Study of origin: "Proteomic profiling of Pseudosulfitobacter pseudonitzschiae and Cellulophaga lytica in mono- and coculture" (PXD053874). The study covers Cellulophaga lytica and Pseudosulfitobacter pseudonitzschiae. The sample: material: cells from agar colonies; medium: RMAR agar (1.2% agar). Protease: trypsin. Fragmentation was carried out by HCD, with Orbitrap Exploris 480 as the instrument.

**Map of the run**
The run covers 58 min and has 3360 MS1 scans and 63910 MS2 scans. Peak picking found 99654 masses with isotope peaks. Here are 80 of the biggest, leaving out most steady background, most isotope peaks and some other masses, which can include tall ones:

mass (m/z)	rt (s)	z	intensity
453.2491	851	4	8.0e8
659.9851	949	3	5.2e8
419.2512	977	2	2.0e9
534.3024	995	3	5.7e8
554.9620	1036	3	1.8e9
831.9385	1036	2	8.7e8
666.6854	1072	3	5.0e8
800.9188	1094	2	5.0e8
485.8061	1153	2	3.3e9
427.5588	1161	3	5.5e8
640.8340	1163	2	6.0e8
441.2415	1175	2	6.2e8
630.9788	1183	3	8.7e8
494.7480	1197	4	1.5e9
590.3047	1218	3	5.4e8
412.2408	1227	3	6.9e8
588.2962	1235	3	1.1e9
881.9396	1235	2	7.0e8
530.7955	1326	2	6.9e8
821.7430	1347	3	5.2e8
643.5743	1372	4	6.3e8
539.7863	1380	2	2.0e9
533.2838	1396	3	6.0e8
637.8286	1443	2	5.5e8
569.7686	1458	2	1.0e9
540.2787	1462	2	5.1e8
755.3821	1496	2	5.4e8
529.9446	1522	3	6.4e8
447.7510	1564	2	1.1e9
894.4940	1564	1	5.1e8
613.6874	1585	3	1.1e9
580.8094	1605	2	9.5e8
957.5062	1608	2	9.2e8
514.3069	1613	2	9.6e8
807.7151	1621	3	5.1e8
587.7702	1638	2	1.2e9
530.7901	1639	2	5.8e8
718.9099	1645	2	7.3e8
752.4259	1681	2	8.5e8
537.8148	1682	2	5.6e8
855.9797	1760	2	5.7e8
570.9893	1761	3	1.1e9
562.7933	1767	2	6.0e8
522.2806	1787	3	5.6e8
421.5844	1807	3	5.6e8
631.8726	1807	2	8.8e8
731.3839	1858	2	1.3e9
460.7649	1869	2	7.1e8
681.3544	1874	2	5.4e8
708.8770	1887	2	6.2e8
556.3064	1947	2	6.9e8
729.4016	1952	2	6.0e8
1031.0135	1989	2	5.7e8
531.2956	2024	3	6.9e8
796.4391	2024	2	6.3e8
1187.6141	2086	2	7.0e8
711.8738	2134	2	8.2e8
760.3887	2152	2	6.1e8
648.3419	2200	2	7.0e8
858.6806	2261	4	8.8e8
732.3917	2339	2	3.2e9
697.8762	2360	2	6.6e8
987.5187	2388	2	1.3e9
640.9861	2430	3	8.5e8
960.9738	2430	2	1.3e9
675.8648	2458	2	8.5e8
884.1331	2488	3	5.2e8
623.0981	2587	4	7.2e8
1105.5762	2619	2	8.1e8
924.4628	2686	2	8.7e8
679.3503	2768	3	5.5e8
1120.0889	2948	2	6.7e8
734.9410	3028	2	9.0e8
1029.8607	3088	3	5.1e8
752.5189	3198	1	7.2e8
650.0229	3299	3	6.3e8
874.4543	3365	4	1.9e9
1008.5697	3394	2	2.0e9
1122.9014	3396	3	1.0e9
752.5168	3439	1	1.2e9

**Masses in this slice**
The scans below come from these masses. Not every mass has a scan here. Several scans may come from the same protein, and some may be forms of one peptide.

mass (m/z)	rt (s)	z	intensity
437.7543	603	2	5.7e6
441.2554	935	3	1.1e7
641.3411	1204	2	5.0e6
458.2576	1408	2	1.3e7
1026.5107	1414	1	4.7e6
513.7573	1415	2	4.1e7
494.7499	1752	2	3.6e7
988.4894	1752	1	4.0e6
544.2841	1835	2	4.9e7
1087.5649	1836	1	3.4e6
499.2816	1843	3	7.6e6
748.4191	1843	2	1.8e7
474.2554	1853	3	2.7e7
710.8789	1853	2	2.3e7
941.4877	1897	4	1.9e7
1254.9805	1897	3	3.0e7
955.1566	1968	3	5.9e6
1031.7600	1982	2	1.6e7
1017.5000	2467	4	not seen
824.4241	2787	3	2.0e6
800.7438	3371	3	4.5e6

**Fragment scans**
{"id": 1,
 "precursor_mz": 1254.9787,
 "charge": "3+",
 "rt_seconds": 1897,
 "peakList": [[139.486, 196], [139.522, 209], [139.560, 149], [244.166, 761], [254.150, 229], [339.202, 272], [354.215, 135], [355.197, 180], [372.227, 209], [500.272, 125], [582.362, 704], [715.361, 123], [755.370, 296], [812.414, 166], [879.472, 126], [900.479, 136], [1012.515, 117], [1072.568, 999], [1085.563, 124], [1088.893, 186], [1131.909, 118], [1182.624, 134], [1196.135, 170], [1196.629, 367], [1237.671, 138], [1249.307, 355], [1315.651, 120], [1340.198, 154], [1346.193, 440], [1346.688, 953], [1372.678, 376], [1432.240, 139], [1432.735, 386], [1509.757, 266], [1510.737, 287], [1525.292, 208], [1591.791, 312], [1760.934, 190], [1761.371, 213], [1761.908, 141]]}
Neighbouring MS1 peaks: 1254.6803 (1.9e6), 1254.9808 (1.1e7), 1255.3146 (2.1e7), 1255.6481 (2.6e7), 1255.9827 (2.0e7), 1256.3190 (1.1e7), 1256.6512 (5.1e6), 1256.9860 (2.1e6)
Peptide matches:
1. GTLVESQGKGQSVEIQVASLEIHGGADPETYPIQPK, probability 90%
From: Asparagine--tRNA ligase (asnS, F0RC22)
Peaks accounted for:
244.17  y2
254.15  b3-H2O
339.20  PIQ internal
354.22  y3-H2O
355.20  y3-NH3
372.23  y3
500.27  b5
582.36  y5
715.36  b7
755.37  y14++
812.41  b16-H2O++
900.48  b9
1072.57  y9
1085.56  b11
1196.14  b23++
1196.63  b23++ isotope
1249.31  precursor-NH3+++
1315.65  y12
1346.19  b27++
1346.69  b27++ isotope
1372.68  y13
1432.24  y27++
1432.74  y27++ isotope
1509.76  y14

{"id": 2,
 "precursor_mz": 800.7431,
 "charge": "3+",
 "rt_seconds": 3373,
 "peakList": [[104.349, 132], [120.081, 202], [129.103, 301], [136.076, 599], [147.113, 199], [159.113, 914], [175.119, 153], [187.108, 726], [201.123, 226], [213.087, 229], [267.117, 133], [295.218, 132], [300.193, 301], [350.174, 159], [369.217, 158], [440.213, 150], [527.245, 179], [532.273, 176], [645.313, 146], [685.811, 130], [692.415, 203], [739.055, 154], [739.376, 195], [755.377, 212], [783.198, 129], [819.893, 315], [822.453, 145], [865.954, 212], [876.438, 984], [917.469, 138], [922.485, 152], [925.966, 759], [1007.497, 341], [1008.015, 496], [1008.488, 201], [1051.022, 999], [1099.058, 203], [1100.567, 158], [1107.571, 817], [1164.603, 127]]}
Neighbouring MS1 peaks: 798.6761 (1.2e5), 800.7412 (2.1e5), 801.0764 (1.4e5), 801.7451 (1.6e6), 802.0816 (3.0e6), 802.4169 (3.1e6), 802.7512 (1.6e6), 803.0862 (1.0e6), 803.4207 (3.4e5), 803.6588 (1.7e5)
Peptide matches:
1. SVLSYVLENCKDDLEFLEKR, probability 90%
From: Asparagine--tRNA ligase (asnS, F0RC22)
Peaks accounted for:
120.08  imm F
136.08  imm Y
159.11  a2
175.12  y1
187.11  b2
201.12  LS internal
300.19  b3
350.17  SYV internal
369.22  b4-H2O
532.27  b5-H2O
692.42  y5
755.38  y12++
819.89  y13++
876.44  y14++
917.47  y15-NH3++
925.97  y15++
1007.50  y16++
1051.02  y17++
1099.06  y18-NH3++
1107.57  y18++
1164.60  y9

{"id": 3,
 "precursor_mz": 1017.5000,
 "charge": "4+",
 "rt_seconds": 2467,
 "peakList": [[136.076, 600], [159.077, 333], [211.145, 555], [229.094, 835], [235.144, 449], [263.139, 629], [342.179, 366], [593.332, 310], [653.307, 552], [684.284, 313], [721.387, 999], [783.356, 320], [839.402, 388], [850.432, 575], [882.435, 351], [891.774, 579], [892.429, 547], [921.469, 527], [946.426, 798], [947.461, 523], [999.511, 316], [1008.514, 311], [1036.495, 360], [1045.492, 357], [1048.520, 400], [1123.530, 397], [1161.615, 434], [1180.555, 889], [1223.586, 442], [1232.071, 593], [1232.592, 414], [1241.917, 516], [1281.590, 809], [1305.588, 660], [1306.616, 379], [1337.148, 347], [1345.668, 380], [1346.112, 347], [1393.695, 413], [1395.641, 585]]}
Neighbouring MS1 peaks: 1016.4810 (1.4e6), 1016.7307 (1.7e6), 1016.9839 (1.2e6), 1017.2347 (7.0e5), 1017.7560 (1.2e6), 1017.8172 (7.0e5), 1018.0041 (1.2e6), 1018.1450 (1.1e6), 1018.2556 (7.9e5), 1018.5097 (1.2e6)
Peptide matches:
1. SALSFAVHQYFQQNGFYHVHTPIITGSDAEGAGEIFK, probability 90%
From: Asparagine--tRNA ligase (asnS, F0RC22)
Peaks accounted for:
136.08  imm Y
159.08  b2
211.15  PI internal
593.33  y5
721.39  y7
850.43  y8
891.77  b23+++
921.47  y9
1036.50  y10
1123.53  y11
1180.56  y12
1281.59  y13
1337.15  b23++
1393.70  b24++

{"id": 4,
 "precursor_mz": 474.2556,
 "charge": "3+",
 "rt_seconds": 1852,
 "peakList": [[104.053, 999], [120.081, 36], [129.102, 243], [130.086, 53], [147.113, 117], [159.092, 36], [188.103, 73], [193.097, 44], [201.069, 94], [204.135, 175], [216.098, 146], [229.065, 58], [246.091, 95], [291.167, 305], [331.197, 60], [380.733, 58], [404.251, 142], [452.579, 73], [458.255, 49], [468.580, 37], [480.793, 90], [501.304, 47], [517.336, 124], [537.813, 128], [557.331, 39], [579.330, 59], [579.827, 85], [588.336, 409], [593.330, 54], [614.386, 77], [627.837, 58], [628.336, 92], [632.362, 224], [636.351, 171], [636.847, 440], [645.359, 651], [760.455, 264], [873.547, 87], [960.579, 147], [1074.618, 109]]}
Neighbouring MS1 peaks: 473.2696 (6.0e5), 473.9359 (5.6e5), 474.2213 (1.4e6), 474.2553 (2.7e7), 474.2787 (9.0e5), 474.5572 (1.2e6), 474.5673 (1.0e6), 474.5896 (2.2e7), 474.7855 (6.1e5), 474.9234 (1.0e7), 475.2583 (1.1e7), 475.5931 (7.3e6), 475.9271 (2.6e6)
Peptide matches:
1. MNTNSIKDLLSGK, probability 99%
From: Asparagine--tRNA ligase (asnS, F0RC22)
Peaks accounted for:
104.05  imm M
129.10  y1-H2O
130.09  y1-NH3
147.11  y1
188.10  NT-CO internal
204.14  y2
216.10  NT internal
229.07  b2-NH3
246.09  b2
291.17  y3
380.73  y7++
404.25  y4
468.58  precursor-NH3+++
480.79  y9++
517.34  y5
537.81  y10++
579.33  y11-H2O++
579.83  y11-NH3++
588.34  y11++
632.36  y6
636.35  y12-H2O++
636.85  y12-NH3++
645.36  y12++
760.46  y7
873.55  y8
960.58  y9
1074.62  y10

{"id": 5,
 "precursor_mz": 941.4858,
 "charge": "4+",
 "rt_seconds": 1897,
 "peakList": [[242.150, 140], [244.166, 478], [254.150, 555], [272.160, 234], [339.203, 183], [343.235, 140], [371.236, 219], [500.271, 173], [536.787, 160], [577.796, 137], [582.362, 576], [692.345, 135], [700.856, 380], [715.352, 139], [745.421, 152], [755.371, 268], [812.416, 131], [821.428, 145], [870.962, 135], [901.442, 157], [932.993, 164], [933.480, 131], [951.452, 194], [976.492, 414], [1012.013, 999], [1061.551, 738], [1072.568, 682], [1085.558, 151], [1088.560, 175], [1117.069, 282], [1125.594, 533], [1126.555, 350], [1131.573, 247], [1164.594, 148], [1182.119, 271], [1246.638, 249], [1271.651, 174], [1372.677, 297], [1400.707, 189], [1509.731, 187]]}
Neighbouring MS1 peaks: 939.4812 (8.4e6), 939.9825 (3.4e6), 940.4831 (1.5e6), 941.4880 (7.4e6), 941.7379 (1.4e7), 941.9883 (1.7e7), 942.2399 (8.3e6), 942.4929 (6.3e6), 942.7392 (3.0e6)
The same neutral mass as scan 1, in a different charge state and at about the same time. Recurring here: that scan's b5, b11, y2, y5, y9, y13, y14 and y14++.
Peptide matches:
1. GTLVESQGKGQSVEIQVASLEIHGGADPETYPIQPK, probability 99%
From: Asparagine--tRNA ligase (asnS, F0RC22)
Peaks accounted for:
242.15  IQ internal
244.17  y2
254.15  b3-H2O
272.16  b3
339.20  PIQ internal
500.27  b5
536.79  y9++
577.80  b12-H2O++
582.36  y5
692.35  b14-NH3++
700.86  b14++
745.42  y6
755.37  y14++
812.42  b16-H2O++
821.43  b16++
870.96  b17++
976.49  y18++
1012.01  y19++
1061.55  y20++
1072.57  y9
1085.56  b11
1088.56  y31+++
1117.07  y21-NH3++
1131.57  y32+++
1164.59  y33+++
1182.12  y22++
1246.64  y23++
1271.65  b13
1372.68  y13
1400.71  b14
1509.73  y14

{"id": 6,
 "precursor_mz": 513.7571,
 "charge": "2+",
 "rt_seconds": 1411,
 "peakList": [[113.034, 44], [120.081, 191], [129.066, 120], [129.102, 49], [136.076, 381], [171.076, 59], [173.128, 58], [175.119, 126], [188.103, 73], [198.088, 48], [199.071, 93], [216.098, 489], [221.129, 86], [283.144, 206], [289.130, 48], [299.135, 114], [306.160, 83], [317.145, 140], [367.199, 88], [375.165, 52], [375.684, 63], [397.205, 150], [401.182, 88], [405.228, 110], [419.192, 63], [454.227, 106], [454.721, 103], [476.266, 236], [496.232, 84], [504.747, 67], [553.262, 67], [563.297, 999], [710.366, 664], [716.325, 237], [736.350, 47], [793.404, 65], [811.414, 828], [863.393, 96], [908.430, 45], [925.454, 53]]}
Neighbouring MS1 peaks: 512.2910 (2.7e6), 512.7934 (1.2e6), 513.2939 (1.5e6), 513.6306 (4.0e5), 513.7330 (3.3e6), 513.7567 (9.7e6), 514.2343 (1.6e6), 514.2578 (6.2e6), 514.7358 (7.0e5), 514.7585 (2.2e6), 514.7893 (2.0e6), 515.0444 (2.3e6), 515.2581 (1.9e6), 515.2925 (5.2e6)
Peptide matches:
1. TNTFSAVMR, probability 99%
From: Asparagine--tRNA ligase (asnS, F0RC22)
Peaks accounted for:
120.08  imm F
175.12  y1
188.10  a2
198.09  b2-H2O
199.07  b2-NH3
216.10  b2
289.13  y2-NH3
299.14  b3-H2O
306.16  y2
317.15  b3
397.21  y7-H2O++
405.23  y3
454.23  y8-H2O++
454.72  y8-NH3++
476.27  y4
504.75  precursor-H2O++
563.30  y5
710.37  y6
793.40  y7-H2O
811.41  y7
908.43  y8-NH3
925.45  y8

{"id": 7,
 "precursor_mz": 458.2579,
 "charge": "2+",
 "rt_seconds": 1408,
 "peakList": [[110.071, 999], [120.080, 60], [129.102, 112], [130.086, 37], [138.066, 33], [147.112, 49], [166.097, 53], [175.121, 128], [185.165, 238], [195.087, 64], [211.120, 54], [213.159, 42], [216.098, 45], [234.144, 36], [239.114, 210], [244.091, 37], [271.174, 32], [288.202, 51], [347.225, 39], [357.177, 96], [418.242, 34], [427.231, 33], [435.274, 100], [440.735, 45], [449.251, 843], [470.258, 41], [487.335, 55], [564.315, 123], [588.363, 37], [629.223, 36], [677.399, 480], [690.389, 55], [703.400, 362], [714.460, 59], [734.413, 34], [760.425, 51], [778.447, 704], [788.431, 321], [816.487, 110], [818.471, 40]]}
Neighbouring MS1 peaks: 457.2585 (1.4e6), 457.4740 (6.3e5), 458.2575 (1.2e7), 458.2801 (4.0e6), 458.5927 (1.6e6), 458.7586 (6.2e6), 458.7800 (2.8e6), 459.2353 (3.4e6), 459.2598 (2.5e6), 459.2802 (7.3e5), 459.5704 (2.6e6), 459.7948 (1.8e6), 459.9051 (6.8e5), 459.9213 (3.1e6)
Peptide matches:
1. HTLEFLR, probability 99%
From: Asparagine--tRNA ligase (asnS, F0RC22)
Peaks accounted for:
110.07  imm H
120.08  imm F
175.12  y1
211.12  a2
239.11  b2
271.17  y2-NH3
288.20  y2
418.24  y3-NH3
435.27  y3
449.25  precursor-H2O++
564.32  y4
677.40  y5
778.45  y6

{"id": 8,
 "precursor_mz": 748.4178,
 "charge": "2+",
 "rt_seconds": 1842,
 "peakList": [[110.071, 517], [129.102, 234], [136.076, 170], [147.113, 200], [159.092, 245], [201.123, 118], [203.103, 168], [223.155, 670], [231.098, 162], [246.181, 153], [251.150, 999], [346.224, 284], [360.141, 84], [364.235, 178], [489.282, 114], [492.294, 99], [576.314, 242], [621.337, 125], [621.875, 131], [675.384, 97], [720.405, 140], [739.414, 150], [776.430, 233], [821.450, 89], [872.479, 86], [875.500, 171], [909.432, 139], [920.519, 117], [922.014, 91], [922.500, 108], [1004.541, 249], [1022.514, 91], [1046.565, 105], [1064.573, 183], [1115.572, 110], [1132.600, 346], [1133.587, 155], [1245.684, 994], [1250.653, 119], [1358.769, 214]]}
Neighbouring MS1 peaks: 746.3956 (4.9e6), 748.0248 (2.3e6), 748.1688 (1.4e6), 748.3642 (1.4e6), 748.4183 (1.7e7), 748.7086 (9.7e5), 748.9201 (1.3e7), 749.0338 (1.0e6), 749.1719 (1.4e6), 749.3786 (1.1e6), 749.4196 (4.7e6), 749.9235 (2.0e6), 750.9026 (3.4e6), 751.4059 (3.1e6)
Peptide matches:
1. HLLQEVTVSGWVK, probability 99%
From: Asparagine--tRNA ligase (asnS, F0RC22)
Peaks accounted for:
110.07  imm H
129.10  y1-H2O
147.11  y1
159.09  imm W
201.12  VT internal
223.16  a2
246.18  y2
251.15  b2
346.22  b3-H2O
364.24  b3
489.28  y4
492.29  b4
576.31  y5
621.34  b5
675.38  y6
720.41  b6
739.41  precursor-H2O++
776.43  y7
821.45  b7
875.50  y8
920.52  b8
1004.54  y9
1046.57  b10-H2O
1064.57  b10
1115.57  y10-NH3
1132.60  y10
1245.68  y11
1250.65  b11
1358.77  y12

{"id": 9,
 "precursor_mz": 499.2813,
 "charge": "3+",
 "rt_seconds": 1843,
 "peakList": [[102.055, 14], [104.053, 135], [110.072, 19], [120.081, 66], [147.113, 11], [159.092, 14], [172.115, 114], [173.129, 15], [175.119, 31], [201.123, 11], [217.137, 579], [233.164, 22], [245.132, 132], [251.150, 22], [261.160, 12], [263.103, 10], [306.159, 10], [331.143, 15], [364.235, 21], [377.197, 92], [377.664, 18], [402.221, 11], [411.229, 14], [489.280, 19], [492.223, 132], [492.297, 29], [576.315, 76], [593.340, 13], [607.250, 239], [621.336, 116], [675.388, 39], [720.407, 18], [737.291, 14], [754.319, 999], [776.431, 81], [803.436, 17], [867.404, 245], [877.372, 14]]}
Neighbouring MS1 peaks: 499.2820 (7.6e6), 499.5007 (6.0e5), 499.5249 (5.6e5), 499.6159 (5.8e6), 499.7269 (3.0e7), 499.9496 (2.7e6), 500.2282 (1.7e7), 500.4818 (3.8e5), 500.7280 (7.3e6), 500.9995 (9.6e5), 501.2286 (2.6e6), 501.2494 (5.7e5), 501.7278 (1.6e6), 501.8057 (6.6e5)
Same neutral mass as scan 8, in a different charge state and at about the same time. Recurring here: that scan's b4, b5, b6, y1, y4, y5, y6 and y7.
Peptide matches:
1. HLLQEVTVSGWVK, probability 90%
From: Asparagine--tRNA ligase (asnS, F0RC22)
Peaks accounted for:
102.06  imm E
110.07  imm H
147.11  y1
159.09  imm W
251.15  b2
364.24  b3
402.22  b7-H2O++
411.23  b7++
489.28  y4
492.30  b4
576.32  y5
593.34  a5
621.34  b5
675.39  y6
720.41  b6
776.43  y7
803.44  b7-H2O
Another precursor seems to contribute: MLFDDAMR (2+, m/z 499.73): y1 175.12, b2 245.13, y2 306.16, y3 377.20, y4 492.22, y5 607.25, y6 754.32, y7 867.40

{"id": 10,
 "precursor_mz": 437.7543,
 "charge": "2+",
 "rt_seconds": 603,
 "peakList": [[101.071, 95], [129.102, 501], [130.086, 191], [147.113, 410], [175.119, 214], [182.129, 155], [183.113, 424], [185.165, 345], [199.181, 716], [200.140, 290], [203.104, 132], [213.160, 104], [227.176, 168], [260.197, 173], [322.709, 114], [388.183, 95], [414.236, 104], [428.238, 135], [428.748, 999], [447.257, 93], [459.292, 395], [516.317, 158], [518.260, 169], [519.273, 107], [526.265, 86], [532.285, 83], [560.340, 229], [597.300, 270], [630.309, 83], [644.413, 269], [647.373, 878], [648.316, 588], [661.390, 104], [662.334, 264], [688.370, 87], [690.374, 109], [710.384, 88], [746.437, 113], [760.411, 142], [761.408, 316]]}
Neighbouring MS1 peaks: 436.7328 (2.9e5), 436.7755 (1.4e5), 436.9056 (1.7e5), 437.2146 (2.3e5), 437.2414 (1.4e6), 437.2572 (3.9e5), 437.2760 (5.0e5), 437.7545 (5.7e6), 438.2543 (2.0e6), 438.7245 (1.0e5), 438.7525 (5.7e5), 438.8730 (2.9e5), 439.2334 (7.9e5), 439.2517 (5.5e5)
Peptide matches:
1. QVSTGAAIK, probability 99%
From: Asparagine--tRNA ligase (asnS, F0RC22)
Peaks accounted for:
101.07  a1
129.10  y1-H2O
130.09  y1-NH3
147.11  y1
200.14  a2
260.20  y2
428.75  precursor-H2O++
459.29  y5
526.27  b6-H2O
560.34  y6
597.30  b7-H2O
647.37  y7
710.38  b8-H2O
746.44  y8

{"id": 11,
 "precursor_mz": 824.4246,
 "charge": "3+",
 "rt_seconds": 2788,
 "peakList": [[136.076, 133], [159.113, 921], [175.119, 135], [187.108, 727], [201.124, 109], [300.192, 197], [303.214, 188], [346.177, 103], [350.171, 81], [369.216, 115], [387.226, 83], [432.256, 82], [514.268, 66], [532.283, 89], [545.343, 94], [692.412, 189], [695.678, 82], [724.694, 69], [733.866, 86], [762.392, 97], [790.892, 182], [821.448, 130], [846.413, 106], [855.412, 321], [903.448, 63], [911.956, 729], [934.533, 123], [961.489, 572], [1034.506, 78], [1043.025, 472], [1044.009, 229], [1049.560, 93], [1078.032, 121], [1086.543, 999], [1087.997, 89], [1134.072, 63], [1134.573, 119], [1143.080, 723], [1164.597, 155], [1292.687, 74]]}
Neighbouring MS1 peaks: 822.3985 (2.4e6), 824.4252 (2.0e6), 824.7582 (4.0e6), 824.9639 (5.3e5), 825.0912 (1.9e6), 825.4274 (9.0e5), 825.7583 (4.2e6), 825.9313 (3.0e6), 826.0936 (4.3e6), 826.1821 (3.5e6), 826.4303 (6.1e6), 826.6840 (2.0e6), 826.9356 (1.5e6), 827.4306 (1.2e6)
Against scan 2, this peptide measures about 71.04 Da heavier. The peaks in common include scan 2's b2, b3, y1, y5 and y9. Shifted by that mass, divided by the ion's charge: that scan's y12++ to 790.89, y13++ to 855.41, y14++ to 911.96, y15++ to 961.49, y16++ to 1043.03.
Peptide matches:
1. SVLSYVLENC[+71.0371]KDDLEFLEKR, probability 90%
From: Asparagine--tRNA ligase (asnS, F0RC22)
Peaks accounted for:
136.08  imm Y
159.11  a2
175.12  y1
187.11  b2
201.12  LS internal
300.19  b3
303.21  y2
350.17  SYV internal
369.22  b4-H2O
387.23  b4
432.26  y3
532.28  b5-H2O
545.34  y4
692.41  y5
724.69  y17+++
733.87  y11++
762.39  y18+++
790.89  y12++
821.45  y6
846.41  y13-H2O++
855.41  y13++
903.45  y14-NH3++
911.96  y14++
934.53  y7
961.49  y15++
1034.51  y16-NH3++
1043.03  y16++
1049.56  y8
1078.03  y17-NH3++
1086.54  y17++
1134.07  y18-H2O++
1134.57  y18-NH3++
1143.08  y18++
1164.60  y9
1292.69  y10

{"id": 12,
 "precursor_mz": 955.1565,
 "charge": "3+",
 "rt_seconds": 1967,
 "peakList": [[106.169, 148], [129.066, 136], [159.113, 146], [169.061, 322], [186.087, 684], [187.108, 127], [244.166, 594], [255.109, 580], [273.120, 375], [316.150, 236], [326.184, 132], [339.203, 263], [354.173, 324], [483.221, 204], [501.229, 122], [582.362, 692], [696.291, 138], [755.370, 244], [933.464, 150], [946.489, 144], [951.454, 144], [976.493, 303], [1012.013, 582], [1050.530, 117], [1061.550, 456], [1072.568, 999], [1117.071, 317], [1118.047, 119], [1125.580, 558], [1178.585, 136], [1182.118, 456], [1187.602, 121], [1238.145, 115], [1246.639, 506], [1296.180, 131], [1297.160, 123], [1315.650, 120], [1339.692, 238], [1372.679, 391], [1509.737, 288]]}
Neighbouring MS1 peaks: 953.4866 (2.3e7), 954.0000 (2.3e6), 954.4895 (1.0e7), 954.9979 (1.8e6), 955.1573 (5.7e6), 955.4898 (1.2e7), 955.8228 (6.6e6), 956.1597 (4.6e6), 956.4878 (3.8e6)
Against scan 5, this peptide measures about 899.47 Da lighter. Recurring here: that scan's y9, y13, y14, y14++, y18++, y19++, y20++ and y22++. Shifted by that mass: that scan's b11 to 186.09 (b2 here), b14 to 501.23 (b5 here).
Peptide matches:
1. GQSVEIQVASLEIHGGADPETYPIQPK, probability 99%
From: Asparagine--tRNA ligase (asnS, F0RC22)
Peaks accounted for:
129.07  GA internal
159.11  SV-CO internal
169.06  b2-NH3
186.09  b2
187.11  SV internal
244.17  y2
255.11  b3-H2O
273.12  b3
316.15  SVE internal
339.20  PIQ internal
483.22  b5-H2O
501.23  b5
582.36  y5
755.37  y14++
976.49  y18++
1012.01  y19++
1061.55  y20++
1072.57  y9
1117.07  y21-NH3++
1125.58  y21++
1182.12  y22++
1187.60  y10
1296.18  y24++
1315.65  y12
1339.69  y25++
1372.68  y13
1509.74  y14

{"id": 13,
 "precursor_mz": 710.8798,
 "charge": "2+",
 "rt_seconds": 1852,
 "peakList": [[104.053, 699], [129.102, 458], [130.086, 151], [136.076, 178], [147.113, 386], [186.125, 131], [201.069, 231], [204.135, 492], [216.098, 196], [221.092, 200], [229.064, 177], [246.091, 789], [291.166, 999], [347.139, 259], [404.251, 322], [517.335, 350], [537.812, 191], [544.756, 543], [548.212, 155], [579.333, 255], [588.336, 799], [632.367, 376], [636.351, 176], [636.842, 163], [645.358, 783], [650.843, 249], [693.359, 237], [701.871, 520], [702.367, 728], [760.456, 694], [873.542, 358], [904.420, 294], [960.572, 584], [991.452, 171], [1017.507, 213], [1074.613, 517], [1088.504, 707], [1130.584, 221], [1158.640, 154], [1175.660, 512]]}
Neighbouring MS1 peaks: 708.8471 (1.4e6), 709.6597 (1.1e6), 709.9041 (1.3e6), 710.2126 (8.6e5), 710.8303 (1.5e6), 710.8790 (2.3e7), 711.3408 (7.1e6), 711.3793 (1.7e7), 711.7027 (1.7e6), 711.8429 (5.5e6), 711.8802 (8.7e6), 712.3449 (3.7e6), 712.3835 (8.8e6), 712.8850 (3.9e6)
Same neutral mass as scan 4, in a different charge state and at about the same time. The peaks in common include that scan's y6, y7, y8, y9, y10, y10++, y11++ and y12++.
Peptide matches:
1. MNTNSIKDLLSGK, probability 99%
From: Asparagine--tRNA ligase (asnS, F0RC22)
Peaks accounted for:
104.05  imm M
129.10  y1-H2O
130.09  y1-NH3
147.11  y1
186.13  y2-H2O
204.14  y2
216.10  NT internal
229.06  b2-NH3
246.09  b2
291.17  y3
347.14  b3
404.25  y4
517.34  y5
537.81  y10++
548.21  b5
579.33  y11-H2O++
588.34  y11++
632.37  y6
636.35  y12-H2O++
636.84  y12-NH3++
645.36  y12++
701.87  precursor-H2O++
702.37  precursor-NH3++
760.46  y7
873.54  y8
904.42  b8
960.57  y9
1017.51  b9
1074.61  y10
1130.58  b10
1158.64  y11-NH3
1175.66  y11

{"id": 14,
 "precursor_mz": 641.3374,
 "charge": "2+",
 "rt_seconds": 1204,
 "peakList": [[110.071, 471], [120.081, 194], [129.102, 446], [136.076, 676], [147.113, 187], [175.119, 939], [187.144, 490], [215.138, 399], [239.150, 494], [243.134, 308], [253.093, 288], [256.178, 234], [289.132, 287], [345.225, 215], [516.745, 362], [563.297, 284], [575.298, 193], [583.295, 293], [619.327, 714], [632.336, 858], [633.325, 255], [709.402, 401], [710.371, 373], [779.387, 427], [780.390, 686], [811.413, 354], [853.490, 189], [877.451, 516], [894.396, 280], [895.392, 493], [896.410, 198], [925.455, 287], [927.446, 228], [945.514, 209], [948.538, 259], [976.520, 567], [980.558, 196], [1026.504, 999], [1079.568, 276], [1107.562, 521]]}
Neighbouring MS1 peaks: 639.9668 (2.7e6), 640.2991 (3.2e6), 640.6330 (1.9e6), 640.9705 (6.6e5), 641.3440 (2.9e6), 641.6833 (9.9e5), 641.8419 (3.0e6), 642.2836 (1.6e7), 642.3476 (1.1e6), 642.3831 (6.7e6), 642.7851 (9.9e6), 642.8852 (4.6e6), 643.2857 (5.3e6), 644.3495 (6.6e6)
Relative to scan 6, the neutral mass is about 255.16 Da heavier. Recurring here: that scan's y1, y5, y6, y7 and y8.
Peptide matches:
1. VRTNTFSAVMR, probability 90%
From: Asparagine--tRNA ligase (asnS, F0RC22)
Peaks accounted for:
120.08  imm F
175.12  y1
239.15  b2-NH3
256.18  b2
289.13  y2-NH3
563.30  y5
583.30  y10-NH3++
632.34  precursor-H2O++
710.37  y6
811.41  y7
877.45  b8
925.46  y8
976.52  b9
1026.50  y9
1079.57  a10
1107.56  b10

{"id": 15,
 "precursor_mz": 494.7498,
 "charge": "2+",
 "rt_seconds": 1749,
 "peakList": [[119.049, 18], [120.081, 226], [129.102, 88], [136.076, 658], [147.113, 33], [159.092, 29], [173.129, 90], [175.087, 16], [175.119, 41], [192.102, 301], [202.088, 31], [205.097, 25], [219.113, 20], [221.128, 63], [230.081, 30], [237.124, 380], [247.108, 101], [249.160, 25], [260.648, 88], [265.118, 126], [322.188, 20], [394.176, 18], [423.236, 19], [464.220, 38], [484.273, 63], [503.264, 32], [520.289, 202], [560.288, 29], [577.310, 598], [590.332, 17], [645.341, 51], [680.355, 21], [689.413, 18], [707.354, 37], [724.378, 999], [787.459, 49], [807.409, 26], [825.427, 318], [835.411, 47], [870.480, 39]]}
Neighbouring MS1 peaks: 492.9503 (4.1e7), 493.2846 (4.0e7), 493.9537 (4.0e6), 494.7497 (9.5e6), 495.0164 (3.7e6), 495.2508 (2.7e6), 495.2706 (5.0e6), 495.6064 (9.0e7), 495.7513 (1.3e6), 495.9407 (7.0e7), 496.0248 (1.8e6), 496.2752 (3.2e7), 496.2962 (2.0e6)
Peptide matches:
1. YTFGPTFR, probability 99%
From: Asparagine--tRNA ligase (asnS, F0RC22)
Peaks accounted for:
120.08  imm F
136.08  imm Y
175.12  y1
205.10  FG internal
237.12  a2
247.11  b2-H2O
260.65  y4++
265.12  b2
322.19  y2
394.18  b3-H2O
423.24  y3
503.26  y4-NH3
520.29  y4
560.29  y5-NH3
577.31  y5
707.35  y6-NH3
724.38  y6
807.41  y7-H2O
825.43  y7

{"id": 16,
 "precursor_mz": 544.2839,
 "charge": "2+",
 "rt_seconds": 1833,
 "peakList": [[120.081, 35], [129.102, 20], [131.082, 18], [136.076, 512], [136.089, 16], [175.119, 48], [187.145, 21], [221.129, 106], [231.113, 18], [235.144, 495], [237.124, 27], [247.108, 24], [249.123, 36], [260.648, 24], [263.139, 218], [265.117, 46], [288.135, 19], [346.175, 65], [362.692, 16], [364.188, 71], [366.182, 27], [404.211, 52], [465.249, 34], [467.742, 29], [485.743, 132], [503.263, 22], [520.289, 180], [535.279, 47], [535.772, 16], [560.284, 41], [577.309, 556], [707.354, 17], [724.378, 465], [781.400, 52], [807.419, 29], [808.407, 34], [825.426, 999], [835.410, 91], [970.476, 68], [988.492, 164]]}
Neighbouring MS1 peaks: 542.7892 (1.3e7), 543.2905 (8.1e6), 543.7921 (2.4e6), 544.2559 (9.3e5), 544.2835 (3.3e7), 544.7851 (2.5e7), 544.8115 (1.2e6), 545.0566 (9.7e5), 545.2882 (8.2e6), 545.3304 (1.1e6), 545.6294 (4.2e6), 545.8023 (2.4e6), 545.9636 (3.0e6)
Against scan 15, this peptide measures about 99.07 Da heavier. Shared peaks include that scan's y1, y4, y4++, y5, y6 and y7. Moved by the same mass: that scan's b2 to 364.19 (b3 here).
Peptide matches:
1. VYTFGPTFR, probability 99%
From: Asparagine--tRNA ligase (asnS, F0RC22)
Peaks accounted for:
120.08  imm F
136.08  imm Y
175.12  y1
221.13  TF-CO internal
231.11  TF-H2O internal
235.14  a2
237.12  YT-CO internal
247.11  YT-H2O internal
249.12  TF internal
260.65  y4++
263.14  b2
265.12  YT internal
346.18  b3-H2O
362.69  y6++
364.19  b3
404.21  y7-H2O++
485.74  y8-H2O++
503.26  y4-NH3
520.29  y4
535.28  precursor-H2O++
535.77  precursor-NH3++
560.28  y5-NH3
577.31  y5
707.35  y6-NH3
724.38  y6
807.42  y7-H2O
808.41  y7-NH3
825.43  y7
970.48  y8-H2O
988.49  y8

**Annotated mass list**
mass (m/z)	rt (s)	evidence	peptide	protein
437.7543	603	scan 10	QVSTGAAIK	asnS
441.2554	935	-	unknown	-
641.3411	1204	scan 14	VRTNTFSAVMR	asnS
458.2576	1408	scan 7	HTLEFLR	asnS
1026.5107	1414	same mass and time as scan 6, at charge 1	TNTFSAVMR	asnS
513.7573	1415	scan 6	TNTFSAVMR	asnS
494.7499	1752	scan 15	YTFGPTFR	asnS
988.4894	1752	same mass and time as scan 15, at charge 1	YTFGPTFR	asnS
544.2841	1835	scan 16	VYTFGPTFR	asnS
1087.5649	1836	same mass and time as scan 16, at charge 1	VYTFGPTFR	asnS
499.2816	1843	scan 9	HLLQEVTVSGWVK	asnS
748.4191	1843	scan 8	HLLQEVTVSGWVK	asnS
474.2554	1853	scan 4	MNTNSIKDLLSGK	asnS
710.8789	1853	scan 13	MNTNSIKDLLSGK	asnS
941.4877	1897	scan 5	GTLVESQGKGQSVEIQVASLEIHGGADPETYPIQPK	asnS
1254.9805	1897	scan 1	GTLVESQGKGQSVEIQVASLEIHGGADPETYPIQPK	asnS
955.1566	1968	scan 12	GQSVEIQVASLEIHGGADPETYPIQPK	asnS
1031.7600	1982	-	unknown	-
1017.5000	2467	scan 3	SALSFAVHQYFQQNGFYHVHTPIITGSDAEGAGEIFK	asnS
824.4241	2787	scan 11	SVLSYVLENC[+71.0371]KDDLEFLEKR	asnS
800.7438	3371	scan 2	SVLSYVLENCKDDLEFLEKR	asnS

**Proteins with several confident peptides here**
- Scans 1, 2, 3, 4, 5, 6, 7, 8, 9, 10, 11, 12, 13, 14, 15 and 16: 12 peptides of Asparagine--tRNA ligase (asnS, F0RC22). These scans cover residues 1-26, 61-69, 72-107, 109-115, 122-132, 135-171, 219-227 and 265-284 of its 477 residues.